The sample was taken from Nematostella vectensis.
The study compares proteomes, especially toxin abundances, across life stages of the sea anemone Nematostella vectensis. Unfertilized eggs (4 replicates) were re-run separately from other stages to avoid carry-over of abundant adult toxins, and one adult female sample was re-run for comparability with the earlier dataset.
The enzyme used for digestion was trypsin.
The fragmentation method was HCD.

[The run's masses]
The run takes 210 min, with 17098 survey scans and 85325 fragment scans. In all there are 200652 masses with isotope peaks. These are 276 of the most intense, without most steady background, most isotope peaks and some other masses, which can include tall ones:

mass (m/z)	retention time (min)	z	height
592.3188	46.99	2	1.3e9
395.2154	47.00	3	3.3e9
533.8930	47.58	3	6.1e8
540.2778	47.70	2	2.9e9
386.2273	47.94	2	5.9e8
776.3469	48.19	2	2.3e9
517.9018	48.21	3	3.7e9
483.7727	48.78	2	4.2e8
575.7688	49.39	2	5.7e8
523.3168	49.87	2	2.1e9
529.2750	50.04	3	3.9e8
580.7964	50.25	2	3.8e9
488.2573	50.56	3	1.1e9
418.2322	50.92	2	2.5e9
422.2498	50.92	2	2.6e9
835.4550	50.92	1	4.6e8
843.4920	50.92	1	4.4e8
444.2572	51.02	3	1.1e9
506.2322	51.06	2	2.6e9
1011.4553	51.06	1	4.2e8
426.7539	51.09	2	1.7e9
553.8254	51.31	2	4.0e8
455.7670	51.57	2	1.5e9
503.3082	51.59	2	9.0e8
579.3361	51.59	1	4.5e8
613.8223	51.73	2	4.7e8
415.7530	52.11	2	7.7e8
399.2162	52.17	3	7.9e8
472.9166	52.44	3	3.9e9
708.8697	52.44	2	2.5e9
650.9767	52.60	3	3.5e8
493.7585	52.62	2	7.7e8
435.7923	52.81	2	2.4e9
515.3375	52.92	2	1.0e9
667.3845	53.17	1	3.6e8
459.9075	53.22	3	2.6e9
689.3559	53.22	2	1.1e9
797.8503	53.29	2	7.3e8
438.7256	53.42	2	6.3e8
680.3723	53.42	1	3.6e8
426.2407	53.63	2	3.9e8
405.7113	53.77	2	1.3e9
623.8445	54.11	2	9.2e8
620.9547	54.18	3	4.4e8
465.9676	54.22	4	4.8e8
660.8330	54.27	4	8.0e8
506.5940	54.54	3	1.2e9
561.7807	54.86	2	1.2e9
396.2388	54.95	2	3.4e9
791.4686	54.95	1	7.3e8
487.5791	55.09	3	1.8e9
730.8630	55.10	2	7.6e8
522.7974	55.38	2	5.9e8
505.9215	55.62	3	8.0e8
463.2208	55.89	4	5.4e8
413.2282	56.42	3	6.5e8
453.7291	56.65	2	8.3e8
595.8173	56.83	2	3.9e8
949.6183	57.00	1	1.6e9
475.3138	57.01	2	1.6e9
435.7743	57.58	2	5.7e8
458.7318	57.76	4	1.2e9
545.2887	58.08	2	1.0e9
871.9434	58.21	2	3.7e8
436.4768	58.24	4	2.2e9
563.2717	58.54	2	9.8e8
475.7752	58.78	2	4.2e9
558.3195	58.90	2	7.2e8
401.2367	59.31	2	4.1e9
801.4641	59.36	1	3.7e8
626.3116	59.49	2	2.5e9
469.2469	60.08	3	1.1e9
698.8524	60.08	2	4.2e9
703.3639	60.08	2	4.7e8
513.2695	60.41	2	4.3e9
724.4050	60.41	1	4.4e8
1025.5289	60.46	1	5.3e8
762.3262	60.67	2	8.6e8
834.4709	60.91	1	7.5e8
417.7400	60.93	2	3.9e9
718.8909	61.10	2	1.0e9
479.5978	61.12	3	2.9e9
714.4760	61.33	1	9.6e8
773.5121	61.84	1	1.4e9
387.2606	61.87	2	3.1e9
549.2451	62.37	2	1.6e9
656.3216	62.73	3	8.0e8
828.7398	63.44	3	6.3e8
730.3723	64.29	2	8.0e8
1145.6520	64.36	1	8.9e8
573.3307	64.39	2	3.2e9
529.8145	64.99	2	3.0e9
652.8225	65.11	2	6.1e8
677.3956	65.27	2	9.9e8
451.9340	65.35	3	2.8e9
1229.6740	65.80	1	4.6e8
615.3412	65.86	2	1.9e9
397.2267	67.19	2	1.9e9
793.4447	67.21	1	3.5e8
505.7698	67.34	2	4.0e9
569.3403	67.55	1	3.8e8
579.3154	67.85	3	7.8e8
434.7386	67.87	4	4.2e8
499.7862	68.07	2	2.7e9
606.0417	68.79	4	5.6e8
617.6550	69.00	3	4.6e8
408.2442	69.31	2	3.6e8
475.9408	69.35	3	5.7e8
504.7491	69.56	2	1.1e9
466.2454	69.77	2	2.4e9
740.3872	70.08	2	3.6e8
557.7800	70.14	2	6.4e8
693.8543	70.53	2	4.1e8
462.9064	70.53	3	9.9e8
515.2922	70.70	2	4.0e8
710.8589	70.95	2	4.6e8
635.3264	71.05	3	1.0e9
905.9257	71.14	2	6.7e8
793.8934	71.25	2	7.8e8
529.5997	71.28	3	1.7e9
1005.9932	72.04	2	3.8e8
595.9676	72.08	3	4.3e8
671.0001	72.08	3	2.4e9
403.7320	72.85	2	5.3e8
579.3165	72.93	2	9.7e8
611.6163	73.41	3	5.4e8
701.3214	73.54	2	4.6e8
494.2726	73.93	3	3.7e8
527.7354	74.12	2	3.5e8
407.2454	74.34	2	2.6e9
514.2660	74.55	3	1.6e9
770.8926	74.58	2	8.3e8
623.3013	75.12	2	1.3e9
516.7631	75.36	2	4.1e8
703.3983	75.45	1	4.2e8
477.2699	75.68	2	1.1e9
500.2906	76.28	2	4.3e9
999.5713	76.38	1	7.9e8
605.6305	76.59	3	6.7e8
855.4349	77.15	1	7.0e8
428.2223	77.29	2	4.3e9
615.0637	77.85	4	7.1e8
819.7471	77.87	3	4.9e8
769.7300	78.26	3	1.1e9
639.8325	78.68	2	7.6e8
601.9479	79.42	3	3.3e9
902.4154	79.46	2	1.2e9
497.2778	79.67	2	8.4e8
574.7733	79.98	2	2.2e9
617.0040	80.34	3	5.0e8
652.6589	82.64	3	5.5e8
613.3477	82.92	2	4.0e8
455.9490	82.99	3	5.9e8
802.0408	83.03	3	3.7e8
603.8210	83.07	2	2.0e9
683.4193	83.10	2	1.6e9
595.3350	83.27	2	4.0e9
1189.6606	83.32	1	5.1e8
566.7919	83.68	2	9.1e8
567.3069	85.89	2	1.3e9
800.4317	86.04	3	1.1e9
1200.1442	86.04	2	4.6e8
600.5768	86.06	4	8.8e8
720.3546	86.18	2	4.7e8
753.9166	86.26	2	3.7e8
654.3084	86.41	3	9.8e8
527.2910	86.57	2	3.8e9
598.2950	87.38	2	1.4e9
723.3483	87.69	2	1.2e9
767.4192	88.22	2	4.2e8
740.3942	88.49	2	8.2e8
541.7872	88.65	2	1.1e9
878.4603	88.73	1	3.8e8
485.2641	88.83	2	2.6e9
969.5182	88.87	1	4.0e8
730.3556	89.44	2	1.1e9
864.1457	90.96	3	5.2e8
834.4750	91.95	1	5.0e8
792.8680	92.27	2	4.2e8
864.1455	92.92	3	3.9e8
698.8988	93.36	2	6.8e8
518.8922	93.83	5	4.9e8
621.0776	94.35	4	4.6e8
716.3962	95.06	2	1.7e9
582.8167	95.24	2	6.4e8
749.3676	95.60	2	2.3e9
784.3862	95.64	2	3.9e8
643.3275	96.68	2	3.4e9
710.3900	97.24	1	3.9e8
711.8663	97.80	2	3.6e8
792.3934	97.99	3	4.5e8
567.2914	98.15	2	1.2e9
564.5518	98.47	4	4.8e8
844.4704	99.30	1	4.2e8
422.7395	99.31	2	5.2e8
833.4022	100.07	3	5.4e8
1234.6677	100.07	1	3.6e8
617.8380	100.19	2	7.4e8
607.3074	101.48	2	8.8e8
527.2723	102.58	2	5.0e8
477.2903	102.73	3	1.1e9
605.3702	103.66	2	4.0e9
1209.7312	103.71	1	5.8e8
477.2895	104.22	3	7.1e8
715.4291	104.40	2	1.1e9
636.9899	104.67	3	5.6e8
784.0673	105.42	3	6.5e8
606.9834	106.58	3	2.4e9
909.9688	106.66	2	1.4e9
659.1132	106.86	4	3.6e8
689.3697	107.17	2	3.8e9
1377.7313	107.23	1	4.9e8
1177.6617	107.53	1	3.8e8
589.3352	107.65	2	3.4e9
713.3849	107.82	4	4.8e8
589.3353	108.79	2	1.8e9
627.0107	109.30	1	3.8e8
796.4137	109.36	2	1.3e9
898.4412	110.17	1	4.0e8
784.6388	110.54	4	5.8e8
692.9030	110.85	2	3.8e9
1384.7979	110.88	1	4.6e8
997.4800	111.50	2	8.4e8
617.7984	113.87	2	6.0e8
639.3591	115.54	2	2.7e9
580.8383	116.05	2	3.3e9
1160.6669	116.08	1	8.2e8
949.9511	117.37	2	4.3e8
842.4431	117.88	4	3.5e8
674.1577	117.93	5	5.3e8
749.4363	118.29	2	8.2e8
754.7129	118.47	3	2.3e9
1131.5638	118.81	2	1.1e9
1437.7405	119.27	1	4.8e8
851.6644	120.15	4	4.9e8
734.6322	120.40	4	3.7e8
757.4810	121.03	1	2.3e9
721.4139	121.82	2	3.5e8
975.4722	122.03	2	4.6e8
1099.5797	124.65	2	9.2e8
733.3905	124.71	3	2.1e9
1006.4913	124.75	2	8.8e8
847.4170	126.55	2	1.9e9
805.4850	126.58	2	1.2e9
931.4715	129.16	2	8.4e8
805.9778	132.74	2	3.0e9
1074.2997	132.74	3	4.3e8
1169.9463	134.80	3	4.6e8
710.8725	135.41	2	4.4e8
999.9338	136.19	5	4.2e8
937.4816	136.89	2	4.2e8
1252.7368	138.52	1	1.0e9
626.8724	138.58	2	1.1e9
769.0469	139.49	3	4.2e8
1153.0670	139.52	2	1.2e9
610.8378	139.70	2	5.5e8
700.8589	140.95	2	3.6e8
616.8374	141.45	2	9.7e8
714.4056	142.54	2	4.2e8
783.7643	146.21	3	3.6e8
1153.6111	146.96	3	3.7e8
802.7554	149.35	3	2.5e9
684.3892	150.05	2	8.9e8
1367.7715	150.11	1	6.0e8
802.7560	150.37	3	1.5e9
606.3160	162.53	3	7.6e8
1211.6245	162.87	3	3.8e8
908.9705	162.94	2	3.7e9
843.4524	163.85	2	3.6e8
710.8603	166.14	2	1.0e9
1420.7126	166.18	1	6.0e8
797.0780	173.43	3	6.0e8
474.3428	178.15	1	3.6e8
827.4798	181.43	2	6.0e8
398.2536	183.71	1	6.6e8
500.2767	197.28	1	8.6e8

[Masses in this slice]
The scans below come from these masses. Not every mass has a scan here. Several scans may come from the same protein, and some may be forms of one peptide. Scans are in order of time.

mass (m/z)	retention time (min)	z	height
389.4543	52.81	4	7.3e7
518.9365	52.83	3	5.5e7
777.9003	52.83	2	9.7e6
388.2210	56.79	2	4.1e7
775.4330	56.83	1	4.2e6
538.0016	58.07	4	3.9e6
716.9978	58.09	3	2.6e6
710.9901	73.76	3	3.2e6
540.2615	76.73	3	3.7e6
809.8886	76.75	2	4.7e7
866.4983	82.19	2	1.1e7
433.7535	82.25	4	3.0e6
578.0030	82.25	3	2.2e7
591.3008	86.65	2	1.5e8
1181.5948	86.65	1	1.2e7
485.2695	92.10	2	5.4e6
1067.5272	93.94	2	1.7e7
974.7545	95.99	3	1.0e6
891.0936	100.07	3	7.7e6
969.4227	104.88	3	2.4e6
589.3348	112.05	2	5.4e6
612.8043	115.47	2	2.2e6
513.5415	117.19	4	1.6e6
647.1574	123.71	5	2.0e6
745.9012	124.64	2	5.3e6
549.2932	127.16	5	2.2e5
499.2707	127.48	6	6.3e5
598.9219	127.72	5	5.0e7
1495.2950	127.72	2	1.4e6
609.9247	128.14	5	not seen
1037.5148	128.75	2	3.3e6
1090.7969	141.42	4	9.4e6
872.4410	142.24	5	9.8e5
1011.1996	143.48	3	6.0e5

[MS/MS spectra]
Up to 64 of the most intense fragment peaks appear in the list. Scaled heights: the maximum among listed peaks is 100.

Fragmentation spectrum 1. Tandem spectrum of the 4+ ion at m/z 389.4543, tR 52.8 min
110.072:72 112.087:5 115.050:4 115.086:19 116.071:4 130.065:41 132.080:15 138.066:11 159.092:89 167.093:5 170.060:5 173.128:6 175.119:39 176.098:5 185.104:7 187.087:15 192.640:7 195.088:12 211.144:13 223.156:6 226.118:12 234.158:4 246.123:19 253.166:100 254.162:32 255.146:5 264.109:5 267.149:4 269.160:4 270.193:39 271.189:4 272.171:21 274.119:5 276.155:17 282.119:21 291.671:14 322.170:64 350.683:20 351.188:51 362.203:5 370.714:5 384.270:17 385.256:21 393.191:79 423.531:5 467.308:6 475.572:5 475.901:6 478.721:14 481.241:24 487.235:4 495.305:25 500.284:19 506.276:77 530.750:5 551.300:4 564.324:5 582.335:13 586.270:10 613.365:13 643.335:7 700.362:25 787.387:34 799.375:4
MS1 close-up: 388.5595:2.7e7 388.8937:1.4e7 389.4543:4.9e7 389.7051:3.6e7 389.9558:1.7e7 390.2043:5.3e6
Fragment ions:
175.119: y(1)
393.191: y(3)
506.276: y(4)
643.335: y(5)
322.170: y(5)^2
700.362: y(6)
350.683: y(6)^2
787.387: y(7)
487.235: y(8)^2
530.750: y(9)^2
481.241: y(12)^3
270.193: b(2)
495.305: b(4)
582.335: b(5)
291.671: b(5)^2
478.721: y(8)-17^2
586.270: y(10)-17^2
253.166: b(2)-17
564.324: b(5)-18
467.308: a(4)
167.093: int GH-28
195.088: int GH
226.118: int PQ
246.123: int SW-28
254.162: int RP
264.109: int SGH-18
274.119: int SW
282.119: int SGH
110.072: imm(H)
112.087: imm(R-17)
159.092: imm(W)
Putative peptide: IRPQSWSGHIAM[+15.9949]R
Confidence in the match: 99%
From: Uncharacterized protein (NEMVEDRAFT_v1g247592, A7SV43)

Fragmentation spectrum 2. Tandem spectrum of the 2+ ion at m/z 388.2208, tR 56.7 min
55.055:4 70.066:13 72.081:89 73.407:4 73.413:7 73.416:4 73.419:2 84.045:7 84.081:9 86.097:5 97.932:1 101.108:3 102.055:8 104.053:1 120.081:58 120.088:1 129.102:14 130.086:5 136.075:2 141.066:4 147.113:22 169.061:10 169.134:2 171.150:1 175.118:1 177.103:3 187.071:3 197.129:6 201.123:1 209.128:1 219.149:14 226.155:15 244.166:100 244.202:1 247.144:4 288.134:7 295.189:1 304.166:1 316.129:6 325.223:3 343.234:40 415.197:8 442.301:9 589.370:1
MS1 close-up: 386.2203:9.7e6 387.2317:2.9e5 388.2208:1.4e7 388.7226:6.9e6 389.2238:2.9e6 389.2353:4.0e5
Fragment ions:
147.113: y(1)
244.166: y(2)
343.234: y(3)
442.301: y(4)
589.370: y(5)
295.189: y(5)^2
187.071: b(2)
129.102: y(1)-18
130.086: y(1)-17
226.155: y(2)-18
325.223: y(3)-18
169.061: b(2)-18
316.129: b(3)-18
415.197: b(4)-18
102.055: a(1)
169.134: int VP-28
197.129: int VP
219.149: int FV-28
247.144: int FV
304.166: int GFV
70.066: imm(P)
72.081: imm(V)
84.045: imm(E-18)
84.081: imm(K-17)
101.108: imm(K)
120.081: imm(F)
Putative peptide: EGFVVPK
Confidence in the match: 99%
From: Uncharacterized protein (NEMVEDRAFT_v1g247592, A7SV43)

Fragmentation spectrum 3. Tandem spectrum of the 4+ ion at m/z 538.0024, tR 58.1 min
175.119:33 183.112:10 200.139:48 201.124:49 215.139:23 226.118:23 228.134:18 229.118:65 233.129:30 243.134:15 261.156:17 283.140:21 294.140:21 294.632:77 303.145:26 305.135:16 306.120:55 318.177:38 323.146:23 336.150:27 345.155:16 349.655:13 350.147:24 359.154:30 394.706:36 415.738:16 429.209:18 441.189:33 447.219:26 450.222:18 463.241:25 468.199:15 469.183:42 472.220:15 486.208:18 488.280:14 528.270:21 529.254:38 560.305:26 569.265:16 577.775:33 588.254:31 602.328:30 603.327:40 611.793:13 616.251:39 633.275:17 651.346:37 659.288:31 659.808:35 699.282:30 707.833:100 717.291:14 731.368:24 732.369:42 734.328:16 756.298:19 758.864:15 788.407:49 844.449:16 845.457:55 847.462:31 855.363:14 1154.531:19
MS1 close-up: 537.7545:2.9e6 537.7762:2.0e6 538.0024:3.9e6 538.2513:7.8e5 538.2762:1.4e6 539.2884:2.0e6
Fragment ions:
261.156: y(2)
318.177: y(3)
447.219: y(4)
560.305: y(5)
788.407: y(7)
394.706: y(7)^2
463.241: y(8)^2
1154.531: y(10)
577.775: y(10)^2
707.833: y(12)^2
472.220: y(12)^3
323.146: b(3)
486.208: b(4)
633.275: b(5)
734.328: b(6)
429.209: y(4)-18
569.265: y(10)-17^2
305.135: b(3)-18
306.120: b(3)-17
468.199: b(4)-18
469.183: b(4)-17
616.251: b(5)-17
717.291: b(6)-17
359.154: b(6)-17^2
756.298: int PYNDHE
Putative peptide: QGHYFTPYNDHEVLEGNK with an M+1 precursor
Confidence in the match: 99%
From: Uncharacterized protein (NEMVEDRAFT_v1g247592, A7SV43)

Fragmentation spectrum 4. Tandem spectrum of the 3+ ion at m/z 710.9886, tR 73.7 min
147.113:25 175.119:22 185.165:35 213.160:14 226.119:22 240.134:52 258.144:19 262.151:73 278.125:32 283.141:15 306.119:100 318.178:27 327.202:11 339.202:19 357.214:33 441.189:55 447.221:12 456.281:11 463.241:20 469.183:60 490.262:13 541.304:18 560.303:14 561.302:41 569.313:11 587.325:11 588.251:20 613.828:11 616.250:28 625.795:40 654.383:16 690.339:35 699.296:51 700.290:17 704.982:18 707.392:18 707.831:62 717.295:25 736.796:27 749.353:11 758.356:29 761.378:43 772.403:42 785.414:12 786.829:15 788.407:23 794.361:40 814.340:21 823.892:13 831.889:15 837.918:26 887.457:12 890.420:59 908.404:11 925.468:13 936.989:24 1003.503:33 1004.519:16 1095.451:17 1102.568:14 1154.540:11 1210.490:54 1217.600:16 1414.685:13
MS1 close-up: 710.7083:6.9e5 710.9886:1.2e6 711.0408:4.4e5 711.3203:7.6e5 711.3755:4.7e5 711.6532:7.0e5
Fragment ions:
147.113: y(1)
318.178: y(3)
447.221: y(4)
560.303: y(5)
788.407: y(7)
925.468: y(8)
463.241: y(8)^2
1154.540: y(10)
707.831: y(12)^2
758.356: y(13)^2
831.889: y(14)^2
306.119: b(3)
469.183: b(4)
616.250: b(5)
717.295: b(6)
814.340: b(7)
736.796: b(12)^2
749.353: y(13)-18^2
699.296: b(6)-18
278.125: a(3)
441.189: a(4)
588.251: a(5)
704.982: precursor-18^3
Putative peptide: [-17.0265]-QGHYFTPYNDHEVLEGNK
Confidence in the match: 99%
From: Uncharacterized protein (NEMVEDRAFT_v1g247592, A7SV43)

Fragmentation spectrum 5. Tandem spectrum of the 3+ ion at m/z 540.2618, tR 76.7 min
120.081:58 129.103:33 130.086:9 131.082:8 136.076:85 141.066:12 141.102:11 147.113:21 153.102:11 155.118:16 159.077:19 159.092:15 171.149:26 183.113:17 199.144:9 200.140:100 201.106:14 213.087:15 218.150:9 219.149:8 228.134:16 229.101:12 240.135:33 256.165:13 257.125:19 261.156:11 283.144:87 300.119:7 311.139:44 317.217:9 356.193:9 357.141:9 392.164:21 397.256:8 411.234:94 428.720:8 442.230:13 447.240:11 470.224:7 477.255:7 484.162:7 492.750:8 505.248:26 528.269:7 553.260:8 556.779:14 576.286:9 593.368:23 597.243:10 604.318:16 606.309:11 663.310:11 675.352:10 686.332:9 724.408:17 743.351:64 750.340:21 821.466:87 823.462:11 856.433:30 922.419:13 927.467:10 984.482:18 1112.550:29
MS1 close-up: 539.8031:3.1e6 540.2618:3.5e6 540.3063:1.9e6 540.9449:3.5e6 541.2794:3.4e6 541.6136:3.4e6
Fragment ions:
147.113: y(1)
261.156: y(2)
131.082: y(2)^2
447.240: y(3)
663.310: y(5)
750.340: y(6)
922.419: y(8)
228.134: b(2)
129.103: y(1)-18
130.086: y(1)-17
200.140: a(2)
159.092: imm(W)
Putative peptide: NIPDSGLTASSEWNK
Confidence in the match: 99%
From: Uncharacterized protein (NEMVEDRAFT_v1g247592, A7SV43)

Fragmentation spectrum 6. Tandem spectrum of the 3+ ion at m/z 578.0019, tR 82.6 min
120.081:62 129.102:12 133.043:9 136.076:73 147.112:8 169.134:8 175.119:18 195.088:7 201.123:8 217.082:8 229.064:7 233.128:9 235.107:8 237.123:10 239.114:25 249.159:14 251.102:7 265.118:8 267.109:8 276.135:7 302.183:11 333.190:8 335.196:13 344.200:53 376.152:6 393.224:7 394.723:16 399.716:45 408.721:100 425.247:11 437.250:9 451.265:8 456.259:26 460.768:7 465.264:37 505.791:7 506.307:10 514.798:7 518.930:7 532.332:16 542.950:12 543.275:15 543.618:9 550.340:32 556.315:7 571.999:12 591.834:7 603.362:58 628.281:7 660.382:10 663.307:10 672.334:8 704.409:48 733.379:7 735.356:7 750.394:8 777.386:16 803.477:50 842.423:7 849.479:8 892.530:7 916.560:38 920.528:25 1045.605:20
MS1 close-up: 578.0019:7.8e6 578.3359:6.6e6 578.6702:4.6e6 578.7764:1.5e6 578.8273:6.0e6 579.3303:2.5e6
Fragment ions:
175.119: y(1)
393.224: y(3)
506.307: y(4)
603.362: y(5)
302.183: y(5)^2
704.409: y(6)
803.477: y(7)
916.560: y(8)
1045.605: y(9)
591.834: y(10)^2
239.114: b(2)
437.250: b(4)
550.340: b(5)
344.200: b(6)^2
408.721: b(7)^2
465.264: b(8)^2
514.798: b(9)^2
335.196: b(6)-18^2
399.716: b(7)-18^2
456.259: b(8)-18^2
505.791: b(9)-18^2
556.315: b(10)-18^2
571.999: precursor-18^3
201.123: int TV
267.109: int HE
120.081: imm(F)
Putative peptide: HTVVLHELVTPIFAR
Confidence in the match: 99%
From: Uncharacterized protein (NEMVEDRAFT_v1g247592, A7SV43)

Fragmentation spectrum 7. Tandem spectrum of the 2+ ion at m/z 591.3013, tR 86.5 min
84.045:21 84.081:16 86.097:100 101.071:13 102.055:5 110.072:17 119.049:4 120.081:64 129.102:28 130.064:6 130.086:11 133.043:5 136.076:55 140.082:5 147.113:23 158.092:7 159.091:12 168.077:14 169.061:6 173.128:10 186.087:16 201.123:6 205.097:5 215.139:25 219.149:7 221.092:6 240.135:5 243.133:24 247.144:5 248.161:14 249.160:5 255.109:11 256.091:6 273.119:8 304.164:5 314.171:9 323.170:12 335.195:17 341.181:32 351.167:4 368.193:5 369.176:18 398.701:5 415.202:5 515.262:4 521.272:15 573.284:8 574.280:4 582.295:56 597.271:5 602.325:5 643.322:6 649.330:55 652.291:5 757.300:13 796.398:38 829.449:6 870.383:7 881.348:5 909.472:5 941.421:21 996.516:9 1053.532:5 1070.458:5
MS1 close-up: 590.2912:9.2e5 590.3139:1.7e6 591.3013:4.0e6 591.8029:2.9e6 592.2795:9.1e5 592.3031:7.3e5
Fragment ions:
147.113: y(1)
248.161: y(2)
335.195: y(3)
521.272: y(4)
649.330: y(6)
796.398: y(7)
398.701: y(7)^2
996.516: y(9)
1053.532: y(10)
186.087: b(2)
273.119: b(3)
129.102: y(1)-18
130.086: y(1)-17
168.077: b(2)-18
169.061: b(2)-17
255.109: b(3)-18
256.091: b(3)-17
368.193: b(4)-18
369.176: b(4)-17
515.262: b(5)-18
643.322: b(7)-18
101.071: a(1)
158.092: a(2)
582.295: precursor-18^2
173.128: int SL-28
201.123: int SL
205.097: int FG
84.045: imm(Q-17)
84.081: imm(K-17)
86.097: imm(L/I)
120.081: imm(F)
159.091: imm(W)
Putative peptide: QGSLFGAWSTK
Confidence in the match: 99%
From: Uncharacterized protein (NEMVEDRAFT_v1g247592, A7SV43)
Probable co-eluting peptide: LEALC[+57.0215]FDGMK [z=2] - b(2) 243.133, b(3) 314.171, y(5) 597.271, y(6) 757.300, y(7) 870.383, y(8) 941.421, y(9) 1070.458

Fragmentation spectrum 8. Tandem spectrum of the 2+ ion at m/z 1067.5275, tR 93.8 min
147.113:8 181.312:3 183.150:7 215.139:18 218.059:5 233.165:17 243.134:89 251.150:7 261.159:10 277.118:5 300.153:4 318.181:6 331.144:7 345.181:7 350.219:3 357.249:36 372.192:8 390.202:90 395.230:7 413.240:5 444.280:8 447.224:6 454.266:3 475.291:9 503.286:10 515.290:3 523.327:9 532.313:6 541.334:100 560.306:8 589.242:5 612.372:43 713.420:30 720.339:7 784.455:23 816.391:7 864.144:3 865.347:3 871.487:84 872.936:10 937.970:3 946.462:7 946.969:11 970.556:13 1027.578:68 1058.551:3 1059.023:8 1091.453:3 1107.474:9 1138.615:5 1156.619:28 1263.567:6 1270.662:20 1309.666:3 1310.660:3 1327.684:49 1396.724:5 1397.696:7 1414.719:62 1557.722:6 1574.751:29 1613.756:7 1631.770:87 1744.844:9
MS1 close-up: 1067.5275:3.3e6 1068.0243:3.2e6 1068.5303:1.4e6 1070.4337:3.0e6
Fragment ions: no ion series assigned
Putative peptide: no confident match

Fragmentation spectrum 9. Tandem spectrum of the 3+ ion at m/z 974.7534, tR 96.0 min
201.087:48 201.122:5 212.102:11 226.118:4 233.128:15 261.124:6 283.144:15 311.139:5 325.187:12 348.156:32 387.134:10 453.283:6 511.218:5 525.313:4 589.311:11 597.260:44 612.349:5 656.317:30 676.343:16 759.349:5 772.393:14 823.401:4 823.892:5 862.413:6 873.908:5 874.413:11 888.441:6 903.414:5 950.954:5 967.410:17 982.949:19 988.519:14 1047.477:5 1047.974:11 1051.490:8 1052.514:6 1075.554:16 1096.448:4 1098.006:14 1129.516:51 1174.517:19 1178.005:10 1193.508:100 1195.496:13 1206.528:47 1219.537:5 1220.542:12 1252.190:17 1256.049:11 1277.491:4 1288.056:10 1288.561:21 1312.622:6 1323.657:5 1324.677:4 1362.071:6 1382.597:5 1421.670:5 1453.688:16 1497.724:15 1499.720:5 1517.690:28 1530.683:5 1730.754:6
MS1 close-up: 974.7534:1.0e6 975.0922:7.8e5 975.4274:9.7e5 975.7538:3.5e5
Fragment ions:
589.311: y(5)
676.343: y(6)
967.410: y(8)
1096.448: y(9)
1193.508: y(10)
597.260: y(10)^2
1517.690: y(13)
759.349: y(13)^2
823.401: y(14)^2
982.949: y(17)^2
1047.477: y(18)^2
1098.006: y(19)^2
1178.005: y(20)^2
1206.528: y(21)^2
1288.056: y(22)^2
201.087: b(2)
348.156: b(3)
511.218: b(4)
1277.491: b(11)
525.313: y(5)-64
612.349: y(6)-64
903.414: y(8)-64
1129.516: y(10)-64
1453.688: y(13)-64
950.954: y(17)-64^2
212.102: int PN
283.144: int FY-28
311.139: int FY
325.187: int PNI
387.134: int PEC[+57.0215]
453.283: int KPNI
1047.974: y(18)^2 13C
1288.561: y(22)^2 13C
Putative peptide: AEFYGC[+57.0215]TEGFDKPNIPEC[+57.0215]MSPM[+15.9949]GLR
Confidence in the match: 99%
From: Uncharacterized protein (NEMVEDRAFT_v1g247592, A7SV43)

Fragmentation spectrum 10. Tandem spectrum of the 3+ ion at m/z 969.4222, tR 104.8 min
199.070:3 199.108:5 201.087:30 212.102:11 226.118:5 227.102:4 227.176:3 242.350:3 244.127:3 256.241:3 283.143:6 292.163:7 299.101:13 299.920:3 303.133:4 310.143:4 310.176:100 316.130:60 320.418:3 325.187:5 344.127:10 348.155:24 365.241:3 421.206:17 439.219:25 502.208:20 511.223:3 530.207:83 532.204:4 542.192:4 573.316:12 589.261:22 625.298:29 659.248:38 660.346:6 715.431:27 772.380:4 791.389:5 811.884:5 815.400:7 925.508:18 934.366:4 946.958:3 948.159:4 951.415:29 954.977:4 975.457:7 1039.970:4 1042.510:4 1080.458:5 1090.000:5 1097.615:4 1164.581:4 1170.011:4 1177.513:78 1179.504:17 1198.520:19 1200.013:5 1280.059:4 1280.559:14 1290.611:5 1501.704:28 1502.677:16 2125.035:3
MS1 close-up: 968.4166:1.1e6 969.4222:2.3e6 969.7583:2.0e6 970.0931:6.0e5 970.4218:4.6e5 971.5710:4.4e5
Relative to scan 9, the neutral mass is about 15.99 Da lighter. Shared peaks include scan 9's b(2), b(3) and b(4). Shifted by that mass: scan 9's y(5) to 573.316, y(6) to 660.346, y(8) to 951.415, y(9) to 1080.458, y(10) to 1177.513.
Fragment ions:
573.316: y(5)
660.346: y(6)
791.389: y(7)
951.415: y(8)
1080.458: y(9)
1177.513: y(10)
589.261: y(10)^2
1290.611: y(11)
1501.704: y(13)
815.400: y(14)^2
1090.000: y(19)^2
1170.011: y(20)^2
1198.520: y(21)^2
1280.059: y(22)^2
201.087: b(2)
348.155: b(3)
511.223: b(4)
316.130: int MSP
325.187: int PNI
Putative peptide: AEFYGC[+57.0215]TEGFDKPNIPEC[+57.0215]MSPMGLR
Confidence in the match: 99%
From: Uncharacterized protein (NEMVEDRAFT_v1g247592, A7SV43)

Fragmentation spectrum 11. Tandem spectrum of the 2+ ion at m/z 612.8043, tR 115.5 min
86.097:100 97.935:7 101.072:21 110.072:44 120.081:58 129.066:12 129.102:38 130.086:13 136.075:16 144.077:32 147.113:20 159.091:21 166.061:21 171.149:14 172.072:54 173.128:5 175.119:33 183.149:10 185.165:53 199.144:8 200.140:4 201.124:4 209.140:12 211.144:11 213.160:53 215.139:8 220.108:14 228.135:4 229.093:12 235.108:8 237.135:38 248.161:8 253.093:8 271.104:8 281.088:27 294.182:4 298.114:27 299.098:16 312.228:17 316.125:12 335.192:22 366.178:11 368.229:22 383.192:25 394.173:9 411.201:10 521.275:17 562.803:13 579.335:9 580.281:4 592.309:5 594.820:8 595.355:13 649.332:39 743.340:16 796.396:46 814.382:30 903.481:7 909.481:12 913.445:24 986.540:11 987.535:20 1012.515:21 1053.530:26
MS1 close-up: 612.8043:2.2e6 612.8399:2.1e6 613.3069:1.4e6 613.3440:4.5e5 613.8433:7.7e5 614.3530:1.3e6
Against scan 7, the neutral mass is about 43.01 Da heavier. The peaks in common include scan 7's y(1), y(2), y(3), y(4), y(6), y(7) and y(10). Shifted by that mass: that scan's b(2) to 229.093, b(3) to 316.125.
Fragment ions:
147.113: y(1)
248.161: y(2)
335.192: y(3)
521.275: y(4)
592.309: y(5)
649.332: y(6)
796.396: y(7)
909.481: y(8)
1053.530: y(10)
172.072: b(1)
229.093: b(2)
316.125: b(3)
129.102: y(1)-18
130.086: y(1)-17
298.114: b(3)-18
299.098: b(3)-17
411.201: b(4)-18
144.077: a(1)
129.066: int GA
173.128: int SL-28
201.124: int SL
86.097: imm(L/I)
101.072: imm(Q)
120.081: imm(F)
159.091: imm(W)
Putative peptide: [+43.0058]-QGSLFGAWSTK
Confidence in the match: 90%
From: Uncharacterized protein (NEMVEDRAFT_v1g247592, A7SV43)

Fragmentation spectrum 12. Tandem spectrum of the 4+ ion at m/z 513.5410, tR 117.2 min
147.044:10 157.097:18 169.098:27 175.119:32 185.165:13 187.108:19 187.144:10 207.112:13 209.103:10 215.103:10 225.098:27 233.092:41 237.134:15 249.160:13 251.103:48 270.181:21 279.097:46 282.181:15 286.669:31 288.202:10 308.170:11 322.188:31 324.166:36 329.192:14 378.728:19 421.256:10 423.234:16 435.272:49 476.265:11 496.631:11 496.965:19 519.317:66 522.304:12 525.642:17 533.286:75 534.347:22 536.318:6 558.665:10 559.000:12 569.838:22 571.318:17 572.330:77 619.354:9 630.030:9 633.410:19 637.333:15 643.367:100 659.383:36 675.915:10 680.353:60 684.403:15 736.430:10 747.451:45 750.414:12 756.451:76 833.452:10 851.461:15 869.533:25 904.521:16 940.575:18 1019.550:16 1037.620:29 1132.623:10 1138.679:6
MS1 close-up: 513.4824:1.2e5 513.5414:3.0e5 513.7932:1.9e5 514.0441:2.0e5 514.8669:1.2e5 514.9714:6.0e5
Fragment ions:
175.119: y(1)
288.202: y(2)
435.272: y(3)
572.330: y(4)
286.669: y(4)^2
643.367: y(5)
322.188: y(5)^2
756.451: y(6)
378.728: y(6)^2
869.533: y(7)
940.575: y(8)
1037.620: y(9)
519.317: y(9)^2
1138.679: y(10)
569.838: y(10)^2
675.915: y(12)^2
496.631: y(13)^3
525.642: y(14)^3
558.665: y(15)^3
630.030: y(17)^3
279.097: b(2)
251.103: a(2)
169.098: int PA
187.108: int VS
209.103: int AH
215.103: int DV
225.098: int SH
237.134: int HV
282.181: int PAI
324.166: int VSH
423.234: int VVSH
496.965: y(13)^3 13C
559.000: y(15)^3 13C
Putative peptide: YDVVSHVITPAIIAHFIR
Confidence in the match: 99%
From: Uncharacterized protein (NEMVEDRAFT_v1g247592, A7SV43)

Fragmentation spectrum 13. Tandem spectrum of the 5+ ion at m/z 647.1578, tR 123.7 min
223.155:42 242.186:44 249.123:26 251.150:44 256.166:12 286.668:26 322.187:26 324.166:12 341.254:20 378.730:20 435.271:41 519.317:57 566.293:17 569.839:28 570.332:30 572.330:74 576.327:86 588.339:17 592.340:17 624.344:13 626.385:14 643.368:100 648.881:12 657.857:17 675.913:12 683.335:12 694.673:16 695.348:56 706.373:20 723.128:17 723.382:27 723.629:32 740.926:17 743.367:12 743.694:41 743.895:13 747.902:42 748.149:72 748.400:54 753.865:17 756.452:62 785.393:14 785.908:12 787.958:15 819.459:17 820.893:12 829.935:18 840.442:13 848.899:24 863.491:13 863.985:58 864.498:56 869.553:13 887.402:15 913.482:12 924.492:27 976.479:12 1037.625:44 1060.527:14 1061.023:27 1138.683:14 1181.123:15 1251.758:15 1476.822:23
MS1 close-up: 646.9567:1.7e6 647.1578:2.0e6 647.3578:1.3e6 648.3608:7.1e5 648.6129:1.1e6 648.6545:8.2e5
Fragment ions:
435.271: y(3)
572.330: y(4)
286.668: y(4)^2
643.368: y(5)
322.187: y(5)^2
756.452: y(6)
378.730: y(6)^2
1037.625: y(9)
519.317: y(9)^2
1138.683: y(10)
569.839: y(10)^2
1251.758: y(11)
626.385: y(11)^2
675.913: y(12)^2
787.958: y(14)^2
819.459: y(21)^3
242.186: b(2)
341.254: b(3)
1181.123: b(21)^2
324.166: int VSH
Putative peptide: LKVFDGNKNYYDVVSHVITPAIIAHFIR with an M+2 precursor
Confidence in the match: 85%
From: Uncharacterized protein (NEMVEDRAFT_v1g247592, A7SV43)

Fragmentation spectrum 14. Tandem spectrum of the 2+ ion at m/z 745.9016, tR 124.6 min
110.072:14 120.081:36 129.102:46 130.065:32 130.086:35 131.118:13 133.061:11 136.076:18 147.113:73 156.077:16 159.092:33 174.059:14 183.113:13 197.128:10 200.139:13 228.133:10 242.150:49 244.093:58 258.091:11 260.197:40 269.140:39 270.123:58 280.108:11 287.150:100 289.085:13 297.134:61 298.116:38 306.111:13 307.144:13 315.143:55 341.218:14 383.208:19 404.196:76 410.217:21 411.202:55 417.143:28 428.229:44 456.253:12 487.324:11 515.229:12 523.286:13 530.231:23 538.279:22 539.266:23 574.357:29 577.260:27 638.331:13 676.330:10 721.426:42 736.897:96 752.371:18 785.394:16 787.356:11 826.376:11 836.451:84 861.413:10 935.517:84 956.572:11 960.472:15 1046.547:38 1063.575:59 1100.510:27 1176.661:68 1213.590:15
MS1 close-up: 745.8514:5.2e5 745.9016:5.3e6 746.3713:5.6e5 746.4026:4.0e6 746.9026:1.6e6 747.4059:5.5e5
Fragment ions:
147.113: y(1)
260.197: y(2)
487.324: y(4)
574.357: y(5)
721.426: y(6)
836.451: y(7)
935.517: y(8)
1063.575: y(9)
1176.661: y(10)
315.143: b(2)
428.229: b(3)
129.102: y(1)-18
130.086: y(1)-17
1046.547: y(9)-17
523.286: y(9)-18^2
297.134: b(2)-18
298.116: b(2)-17
410.217: b(3)-18
411.202: b(3)-17
538.279: b(4)-18
539.266: b(4)-17
638.331: b(5)-17
752.371: b(6)-18
1100.510: b(9)-18
1213.590: b(10)-18
287.150: a(2)
736.897: precursor-18^2
200.139: int QV-28
228.133: int QV
242.150: int LQ
341.218: int LQV
120.081: imm(F)
159.092: imm(W)
Putative peptide: QWLQVDFSNIIK
Confidence in the match: 99%
From: Uncharacterized protein (NEMVEDRAFT_v1g247592, A7SV43)

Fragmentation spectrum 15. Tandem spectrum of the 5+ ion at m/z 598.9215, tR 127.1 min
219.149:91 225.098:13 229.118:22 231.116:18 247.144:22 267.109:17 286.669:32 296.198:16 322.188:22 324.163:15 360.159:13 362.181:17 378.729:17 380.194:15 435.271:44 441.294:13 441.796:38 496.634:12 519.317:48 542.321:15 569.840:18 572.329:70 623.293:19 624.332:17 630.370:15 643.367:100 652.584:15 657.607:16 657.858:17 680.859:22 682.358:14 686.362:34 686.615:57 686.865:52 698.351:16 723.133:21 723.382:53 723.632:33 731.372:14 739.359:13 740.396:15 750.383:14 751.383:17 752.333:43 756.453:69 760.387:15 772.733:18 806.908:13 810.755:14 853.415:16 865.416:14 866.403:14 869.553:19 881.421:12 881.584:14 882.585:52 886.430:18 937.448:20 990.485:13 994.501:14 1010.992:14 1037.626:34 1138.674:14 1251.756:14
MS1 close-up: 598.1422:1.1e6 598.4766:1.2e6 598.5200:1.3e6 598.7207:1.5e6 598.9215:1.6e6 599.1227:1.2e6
Fragment ions:
435.271: y(3)
572.329: y(4)
286.669: y(4)^2
643.367: y(5)
322.188: y(5)^2
756.453: y(6)
378.729: y(6)^2
1037.626: y(9)
519.317: y(9)^2
1138.674: y(10)
569.840: y(10)^2
1251.756: y(11)
496.634: y(13)^3
247.144: b(2)
219.149: a(2)
Putative peptide: VFDGNKNYYDVVSHVITPAIIAHFIR with an M+2 precursor
Confidence in the match: 85%
From: Uncharacterized protein (NEMVEDRAFT_v1g247592, A7SV43)

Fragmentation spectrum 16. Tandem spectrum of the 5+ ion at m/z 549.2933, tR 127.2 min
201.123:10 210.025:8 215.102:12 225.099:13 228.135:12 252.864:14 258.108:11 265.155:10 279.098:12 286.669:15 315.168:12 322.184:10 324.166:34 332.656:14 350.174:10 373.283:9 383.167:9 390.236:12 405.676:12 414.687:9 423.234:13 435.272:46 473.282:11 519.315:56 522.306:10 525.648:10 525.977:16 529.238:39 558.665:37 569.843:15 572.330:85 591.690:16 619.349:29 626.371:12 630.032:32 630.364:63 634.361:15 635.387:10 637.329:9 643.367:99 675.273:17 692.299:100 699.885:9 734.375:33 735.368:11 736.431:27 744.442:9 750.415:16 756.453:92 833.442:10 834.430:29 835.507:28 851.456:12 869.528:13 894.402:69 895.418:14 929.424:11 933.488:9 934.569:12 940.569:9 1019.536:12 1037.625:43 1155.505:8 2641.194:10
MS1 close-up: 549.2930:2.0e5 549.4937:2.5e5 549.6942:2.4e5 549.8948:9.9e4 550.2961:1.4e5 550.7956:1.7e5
Compared with scan 12, this peptide measures about 691.30 Da heavier. The peaks in common include scan 12's y(7), y(8), y(9), y(9)^2, y(10)^2, y(14)^3, y(15)^3 and y(17)^3.
Fragment ions:
435.272: y(3)
572.330: y(4)
286.669: y(4)^2
643.367: y(5)
322.184: y(5)^2
756.453: y(6)
869.528: y(7)
940.569: y(8)
1037.625: y(9)
519.315: y(9)^2
569.843: y(10)^2
744.442: y(13)^2
525.648: y(14)^3
558.665: y(15)^3
591.690: y(16)^3
630.032: y(17)^3
529.238: b(5)
692.299: b(6)
675.273: b(6)-17
215.102: int DV
225.099: int SH
279.098: int YD
324.166: int VSH
423.234: int VVSH
630.364: y(17)^3 13C
Putative peptide: DGNKNYYDVVSHVITPAIIAHFIR
Confidence in the match: 99%
From: Uncharacterized protein (NEMVEDRAFT_v1g247592, A7SV43)

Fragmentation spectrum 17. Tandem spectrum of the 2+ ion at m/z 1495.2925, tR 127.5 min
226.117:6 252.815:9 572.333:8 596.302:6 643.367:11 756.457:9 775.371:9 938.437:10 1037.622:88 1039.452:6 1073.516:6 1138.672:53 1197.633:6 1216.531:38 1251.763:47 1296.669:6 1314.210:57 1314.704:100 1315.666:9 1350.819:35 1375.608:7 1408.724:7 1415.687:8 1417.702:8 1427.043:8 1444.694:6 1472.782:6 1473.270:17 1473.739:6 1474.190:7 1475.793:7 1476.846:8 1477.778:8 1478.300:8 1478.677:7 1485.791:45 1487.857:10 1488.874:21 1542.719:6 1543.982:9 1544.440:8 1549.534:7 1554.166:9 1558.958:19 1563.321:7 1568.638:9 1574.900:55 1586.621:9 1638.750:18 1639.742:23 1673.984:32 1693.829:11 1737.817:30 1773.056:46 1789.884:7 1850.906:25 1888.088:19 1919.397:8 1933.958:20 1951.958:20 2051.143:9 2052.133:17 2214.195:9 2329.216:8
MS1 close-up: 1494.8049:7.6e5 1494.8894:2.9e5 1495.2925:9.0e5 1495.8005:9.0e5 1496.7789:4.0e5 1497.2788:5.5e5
Fragment ions:
572.333: y(4)
643.367: y(5)
756.457: y(6)
1037.622: y(9)
1138.672: y(10)
1251.763: y(11)
1350.819: y(12)
1487.857: y(13)
1574.900: y(14)
1673.984: y(15)
1773.056: y(16)
1888.088: y(17)
2051.143: y(18)
2214.195: y(19)
1314.210: y(23)^2
775.371: b(7)
938.437: b(8)
1216.531: b(10)
1638.750: b(14)
1737.817: b(15)
1850.906: b(16)
1951.958: b(17)
1933.958: b(17)-18
2329.216: b(21)-17
1485.791: precursor-18^2
1314.704: y(23)^2 13C
1639.742: b(14) 13C
2052.133: y(18) 13C
Putative peptide: VFDGNKNYYDVVSHVITPAIIAHFIR with an M+1 precursor
Confidence in the match: 99%
From: Uncharacterized protein (NEMVEDRAFT_v1g247592, A7SV43)

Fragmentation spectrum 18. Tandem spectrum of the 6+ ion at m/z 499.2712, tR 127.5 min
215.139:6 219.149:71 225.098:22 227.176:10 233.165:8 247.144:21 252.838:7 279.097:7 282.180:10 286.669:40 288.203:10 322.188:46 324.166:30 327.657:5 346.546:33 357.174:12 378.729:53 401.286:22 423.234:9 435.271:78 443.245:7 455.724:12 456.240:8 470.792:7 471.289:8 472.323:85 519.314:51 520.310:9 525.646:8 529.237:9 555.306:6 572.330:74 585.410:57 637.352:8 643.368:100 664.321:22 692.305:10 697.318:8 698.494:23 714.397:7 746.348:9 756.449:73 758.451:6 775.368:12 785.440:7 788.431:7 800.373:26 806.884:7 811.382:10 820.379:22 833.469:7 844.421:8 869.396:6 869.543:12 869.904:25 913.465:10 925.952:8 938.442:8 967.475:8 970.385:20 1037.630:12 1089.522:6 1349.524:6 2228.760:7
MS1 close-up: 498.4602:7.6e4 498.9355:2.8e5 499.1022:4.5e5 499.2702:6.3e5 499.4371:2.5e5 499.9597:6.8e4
Fragment ions:
288.203: y(2)
435.271: y(3)
572.330: y(4)
286.669: y(4)^2
643.368: y(5)
322.188: y(5)^2
756.449: y(6)
378.729: y(6)^2
869.543: y(7)
470.792: y(8)^2
1037.630: y(9)
519.314: y(9)^2
346.546: y(9)^3
525.646: y(14)^3
247.144: b(2)
775.368: b(7)
938.442: b(8)
925.952: b(16)^2
555.306: y(4)-17
811.382: b(14)-17^2
967.475: b(17)-18^2
219.149: a(2)
215.139: int IT
225.098: int SH
227.176: int II
279.097: int YD
282.180: int PAI
324.166: int VSH
423.234: int VVSH
Putative peptide: VFDGNKNYYDVVSHVITPAIIAHFIR with an M+2 precursor
Confidence in the match: 90%
From: Uncharacterized protein (NEMVEDRAFT_v1g247592, A7SV43)

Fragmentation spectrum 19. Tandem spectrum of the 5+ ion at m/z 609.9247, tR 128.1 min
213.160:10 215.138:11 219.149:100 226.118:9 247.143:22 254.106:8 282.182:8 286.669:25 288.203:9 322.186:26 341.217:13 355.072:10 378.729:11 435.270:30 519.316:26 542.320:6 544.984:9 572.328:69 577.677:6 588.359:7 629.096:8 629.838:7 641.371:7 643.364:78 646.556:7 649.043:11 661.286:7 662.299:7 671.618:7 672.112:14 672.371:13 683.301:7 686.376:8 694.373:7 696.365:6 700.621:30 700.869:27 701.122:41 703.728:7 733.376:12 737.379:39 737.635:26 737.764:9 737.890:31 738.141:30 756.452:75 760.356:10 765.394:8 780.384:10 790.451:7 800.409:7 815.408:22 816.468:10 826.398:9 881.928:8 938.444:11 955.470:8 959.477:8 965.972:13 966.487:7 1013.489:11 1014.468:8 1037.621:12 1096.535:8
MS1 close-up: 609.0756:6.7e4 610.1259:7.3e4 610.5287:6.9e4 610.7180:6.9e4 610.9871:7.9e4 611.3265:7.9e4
Fragment ions:
288.203: y(2)
435.270: y(3)
572.328: y(4)
286.669: y(4)^2
643.364: y(5)
322.186: y(5)^2
756.452: y(6)
378.729: y(6)^2
1037.621: y(9)
519.316: y(9)^2
816.468: y(14)^2
577.677: y(15)^3
649.043: y(17)^3
247.143: b(2)
938.444: b(8)
219.149: a(2)
213.160: int VI
215.138: int IT
282.182: int PAI
Putative peptide: VFDGNKNYYDVVSH[+57.0215]VITPAIIAHFIR
Confidence in the match: 35%
From: Uncharacterized protein (NEMVEDRAFT_v1g247592, A7SV43), if the peptide is right

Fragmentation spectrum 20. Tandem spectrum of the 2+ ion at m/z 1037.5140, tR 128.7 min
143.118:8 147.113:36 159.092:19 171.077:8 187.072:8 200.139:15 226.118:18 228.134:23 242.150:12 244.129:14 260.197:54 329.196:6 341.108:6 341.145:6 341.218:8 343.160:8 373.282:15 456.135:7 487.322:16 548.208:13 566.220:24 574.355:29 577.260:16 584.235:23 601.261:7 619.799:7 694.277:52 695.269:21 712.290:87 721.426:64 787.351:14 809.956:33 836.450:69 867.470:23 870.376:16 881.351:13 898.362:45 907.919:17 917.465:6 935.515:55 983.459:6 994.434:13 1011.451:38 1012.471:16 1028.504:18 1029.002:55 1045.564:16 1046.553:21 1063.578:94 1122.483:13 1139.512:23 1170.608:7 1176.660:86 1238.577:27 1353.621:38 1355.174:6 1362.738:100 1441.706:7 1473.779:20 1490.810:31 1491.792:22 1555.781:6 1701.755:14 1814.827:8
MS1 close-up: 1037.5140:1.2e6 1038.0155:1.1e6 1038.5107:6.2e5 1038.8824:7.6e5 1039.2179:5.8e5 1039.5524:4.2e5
Against scan 14, the neutral mass is about 583.22 Da heavier. The peaks in common include scan 14's y(2), y(4), y(5), y(6), y(7), y(8), y(9) and y(10). Shifted by that mass: scan 14's b(2) to 898.362 (b(7) here), b(3) to 1011.451 (b(8) here).
Fragment ions:
147.113: y(1)
260.197: y(2)
373.282: y(3)
487.322: y(4)
574.355: y(5)
721.426: y(6)
836.450: y(7)
935.515: y(8)
1063.578: y(9)
1176.660: y(10)
1362.738: y(11)
1490.810: y(12)
809.956: y(13)^2
867.470: y(14)^2
341.108: b(3)
456.135: b(4)
584.235: b(5)
712.290: b(6)
898.362: b(7)
1011.451: b(8)
1139.512: b(9)
1238.577: b(10)
619.799: b(10)^2
1353.621: b(11)
1701.755: b(14)
1814.827: b(15)
907.919: b(15)^2
1045.564: y(9)-18
1046.553: y(9)-17
1473.779: y(12)-17
566.220: b(5)-18
694.277: b(6)-18
695.269: b(6)-17
881.351: b(7)-17
994.434: b(8)-17
1122.483: b(9)-17
870.376: a(7)
983.459: a(8)
1028.504: precursor-18^2
1029.002: precursor-17^2
200.139: int QV-28
228.134: int QV
242.150: int LQ
244.129: int DK
341.218: int LQV
343.160: int QVD
159.092: imm(W)
Putative peptide: [-17.0265]-QNDDKQWLQVDFSNIIK
Confidence in the match: 99%
From: Uncharacterized protein (NEMVEDRAFT_v1g247592, A7SV43)

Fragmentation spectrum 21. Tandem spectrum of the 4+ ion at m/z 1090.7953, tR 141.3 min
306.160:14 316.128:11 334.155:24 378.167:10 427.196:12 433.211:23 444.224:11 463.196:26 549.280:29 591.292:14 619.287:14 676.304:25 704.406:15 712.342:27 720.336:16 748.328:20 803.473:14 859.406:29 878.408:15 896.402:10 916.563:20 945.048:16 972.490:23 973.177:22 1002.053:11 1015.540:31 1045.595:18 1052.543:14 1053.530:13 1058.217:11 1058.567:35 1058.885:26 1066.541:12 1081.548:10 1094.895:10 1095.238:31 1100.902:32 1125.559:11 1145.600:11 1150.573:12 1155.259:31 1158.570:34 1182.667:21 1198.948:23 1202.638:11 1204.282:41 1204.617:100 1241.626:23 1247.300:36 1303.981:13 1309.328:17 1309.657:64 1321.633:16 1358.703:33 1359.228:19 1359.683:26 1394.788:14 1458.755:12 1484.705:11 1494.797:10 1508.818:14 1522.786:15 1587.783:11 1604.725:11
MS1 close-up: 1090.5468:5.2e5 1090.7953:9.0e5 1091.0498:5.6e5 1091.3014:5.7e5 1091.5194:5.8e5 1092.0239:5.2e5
Fragment ions:
704.406: y(6)
803.473: y(7)
916.563: y(8)
1045.595: y(9)
1182.667: y(10)
1394.788: y(12)
1002.053: y(17)^2
1358.703: y(24)^2
1458.755: y(26)^2
1522.786: y(28)^2
1015.540: y(28)^3
1058.217: y(29)^3
1100.902: y(30)^3
1155.259: y(31)^3
1204.282: y(32)^3
1247.300: y(33)^3
1309.328: y(34)^3
433.211: b(4)
619.287: b(5)
748.328: b(6)
591.292: a(5)
720.336: a(6)
463.196: int FWE
1204.617: y(32)^3 13C
1309.657: y(34)^3 13C
Putative peptide: DGIFWEFYQQGASIAELNGNDDRHTVVLHELVTPIFAR with an M+2 precursor
Confidence in the match: 60%
Other contenders: DGIFWEFYQQGASIAELNGN[+0.9840]DDRHTVVLHELVTPIFAR with an M+1 precursor (10%); DGIFWEFYQQGASIAELN[+0.9840]GNDDRHTVVLHELVTPIFAR with an M+1 precursor (5%); DGIFWEFYQ[+0.9840]QGASIAELNGNDDRHTVVLHELVTPIFAR with an M+1 precursor (5%)
The 1 Da shift has two readings: isotope or deamidation.
From: Uncharacterized protein (NEMVEDRAFT_v1g247592, A7SV43)

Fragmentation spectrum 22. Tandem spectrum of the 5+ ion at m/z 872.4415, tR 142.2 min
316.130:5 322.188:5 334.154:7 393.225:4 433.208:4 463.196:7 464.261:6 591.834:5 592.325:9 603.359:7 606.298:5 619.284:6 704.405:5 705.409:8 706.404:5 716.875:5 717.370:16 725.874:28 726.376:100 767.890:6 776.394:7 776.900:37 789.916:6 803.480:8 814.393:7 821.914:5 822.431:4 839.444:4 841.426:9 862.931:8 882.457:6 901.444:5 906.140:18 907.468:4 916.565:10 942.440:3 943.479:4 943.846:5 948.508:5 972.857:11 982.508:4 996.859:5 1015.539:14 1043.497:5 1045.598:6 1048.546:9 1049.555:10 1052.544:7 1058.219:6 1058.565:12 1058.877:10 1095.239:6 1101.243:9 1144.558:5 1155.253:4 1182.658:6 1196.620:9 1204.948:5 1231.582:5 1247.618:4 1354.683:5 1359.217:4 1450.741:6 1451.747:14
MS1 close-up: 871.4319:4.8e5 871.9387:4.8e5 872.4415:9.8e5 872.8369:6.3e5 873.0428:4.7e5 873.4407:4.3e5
Relative to scan 6, the neutral mass is about 2626.19 Da heavier. Recurring here: that scan's y(3), y(5), y(6), y(7), y(8), y(9) and y(10)^2.
Fragment ions:
393.225: y(3)
603.359: y(5)
704.405: y(6)
803.480: y(7)
916.565: y(8)
1045.598: y(9)
1182.658: y(10)
591.834: y(10)^2
839.444: y(22)^3
882.457: y(23)^3
906.140: y(24)^3
943.846: y(25)^3
972.857: y(26)^3
1015.539: y(28)^3
1058.219: y(29)^3
1155.253: y(31)^3
433.208: b(4)
619.284: b(5)
463.196: int FWE
Putative peptide: DGIFWEFYQQGASIAELNGNDDRHTVVLHELVTPIFAR
Confidence in the match: 90%
From: Uncharacterized protein (NEMVEDRAFT_v1g247592, A7SV43)

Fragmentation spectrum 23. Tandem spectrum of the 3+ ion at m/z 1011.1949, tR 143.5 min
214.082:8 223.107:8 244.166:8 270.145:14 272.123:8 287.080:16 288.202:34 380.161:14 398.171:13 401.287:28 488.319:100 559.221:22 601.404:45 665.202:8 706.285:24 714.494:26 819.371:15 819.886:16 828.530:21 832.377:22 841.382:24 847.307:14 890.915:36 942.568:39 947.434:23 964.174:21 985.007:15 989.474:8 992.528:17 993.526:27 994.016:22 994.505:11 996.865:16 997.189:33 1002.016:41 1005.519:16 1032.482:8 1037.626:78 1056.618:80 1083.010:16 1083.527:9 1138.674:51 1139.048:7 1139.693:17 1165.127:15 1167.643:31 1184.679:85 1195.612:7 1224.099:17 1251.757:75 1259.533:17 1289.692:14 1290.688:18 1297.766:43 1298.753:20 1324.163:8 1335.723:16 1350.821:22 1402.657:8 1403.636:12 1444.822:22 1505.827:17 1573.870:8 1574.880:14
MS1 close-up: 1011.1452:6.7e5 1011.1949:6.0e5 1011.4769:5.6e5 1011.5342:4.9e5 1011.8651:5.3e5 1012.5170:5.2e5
Fragment ions: no ion series assigned
Putative peptide: no confident match

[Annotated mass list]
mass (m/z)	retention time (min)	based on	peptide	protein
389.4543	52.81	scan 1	IRPQSWSGHIAM[+15.9949]R	Uncharacterized protein (A7SV43)
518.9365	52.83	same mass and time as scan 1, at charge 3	IRPQSWSGHIAM[+15.9949]R	Uncharacterized protein (A7SV43)
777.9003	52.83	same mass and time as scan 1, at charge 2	IRPQSWSGHIAM[+15.9949]R	Uncharacterized protein (A7SV43)
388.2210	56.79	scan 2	EGFVVPK	Uncharacterized protein (A7SV43)
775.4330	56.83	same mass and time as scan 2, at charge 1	EGFVVPK	Uncharacterized protein (A7SV43)
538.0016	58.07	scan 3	QGHYFTPYNDHEVLEGNK with an M+1 precursor	Uncharacterized protein (A7SV43)
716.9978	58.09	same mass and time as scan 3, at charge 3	QGHYFTPYNDHEVLEGNK with an M+1 precursor	Uncharacterized protein (A7SV43)
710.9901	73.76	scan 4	[-17.0265]-QGHYFTPYNDHEVLEGNK	Uncharacterized protein (A7SV43)
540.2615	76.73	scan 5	NIPDSGLTASSEWNK	Uncharacterized protein (A7SV43)
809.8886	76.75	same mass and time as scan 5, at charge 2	NIPDSGLTASSEWNK	Uncharacterized protein (A7SV43)
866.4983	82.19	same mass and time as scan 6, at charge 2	HTVVLHELVTPIFAR	Uncharacterized protein (A7SV43)
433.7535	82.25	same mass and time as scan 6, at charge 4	HTVVLHELVTPIFAR	Uncharacterized protein (A7SV43)
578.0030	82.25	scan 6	HTVVLHELVTPIFAR	Uncharacterized protein (A7SV43)
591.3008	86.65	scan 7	QGSLFGAWSTK	Uncharacterized protein (A7SV43)
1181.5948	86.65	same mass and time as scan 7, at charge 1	QGSLFGAWSTK	Uncharacterized protein (A7SV43)
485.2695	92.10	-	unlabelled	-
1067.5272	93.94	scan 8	unlabelled	-
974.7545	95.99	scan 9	AEFYGC[+57.0215]TEGFDKPNIPEC[+57.0215]MSPM[+15.9949]GLR	Uncharacterized protein (A7SV43)
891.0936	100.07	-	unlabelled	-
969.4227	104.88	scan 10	AEFYGC[+57.0215]TEGFDKPNIPEC[+57.0215]MSPMGLR	Uncharacterized protein (A7SV43)
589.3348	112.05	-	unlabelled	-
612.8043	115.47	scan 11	[+43.0058]-QGSLFGAWSTK	Uncharacterized protein (A7SV43)
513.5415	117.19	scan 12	YDVVSHVITPAIIAHFIR	Uncharacterized protein (A7SV43)
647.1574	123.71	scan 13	LKVFDGNKNYYDVVSHVITPAIIAHFIR with an M+2 precursor	Uncharacterized protein (A7SV43)
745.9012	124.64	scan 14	QWLQVDFSNIIK	Uncharacterized protein (A7SV43)
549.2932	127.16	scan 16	DGNKNYYDVVSHVITPAIIAHFIR	Uncharacterized protein (A7SV43)
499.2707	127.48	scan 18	VFDGNKNYYDVVSHVITPAIIAHFIR with an M+2 precursor	Uncharacterized protein (A7SV43)
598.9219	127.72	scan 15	VFDGNKNYYDVVSHVITPAIIAHFIR with an M+2 precursor	Uncharacterized protein (A7SV43)
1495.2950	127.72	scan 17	VFDGNKNYYDVVSHVITPAIIAHFIR with an M+1 precursor	Uncharacterized protein (A7SV43)
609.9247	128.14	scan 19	VFDGNKNYYDVVSH[+57.0215]VITPAIIAHFIR (only a guess)	Uncharacterized protein (A7SV43), if the peptide is right
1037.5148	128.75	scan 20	[-17.0265]-QNDDKQWLQVDFSNIIK	Uncharacterized protein (A7SV43)
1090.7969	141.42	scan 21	DGIFWEFYQQGASIAELNGNDDRHTVVLHELVTPIFAR with an M+2 precursor (uncertain)	Uncharacterized protein (A7SV43)
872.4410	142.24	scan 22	DGIFWEFYQQGASIAELNGNDDRHTVVLHELVTPIFAR	Uncharacterized protein (A7SV43)
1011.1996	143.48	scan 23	unlabelled	-

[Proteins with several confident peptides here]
- Scans 1, 2, 3, 4, 5, 6, 7, 9, 10, 11, 12, 13, 14, 15, 16, 17, 18, 20, 21 and 22: 14 peptides of Uncharacterized protein (NEMVEDRAFT_v1g247592, A7SV43). These scans cover residues 433-498, 540-556, 582-619, 643-649, 662-676, 690-700 and 744-761 of its 1323 residues. Scan 19 may belong here too.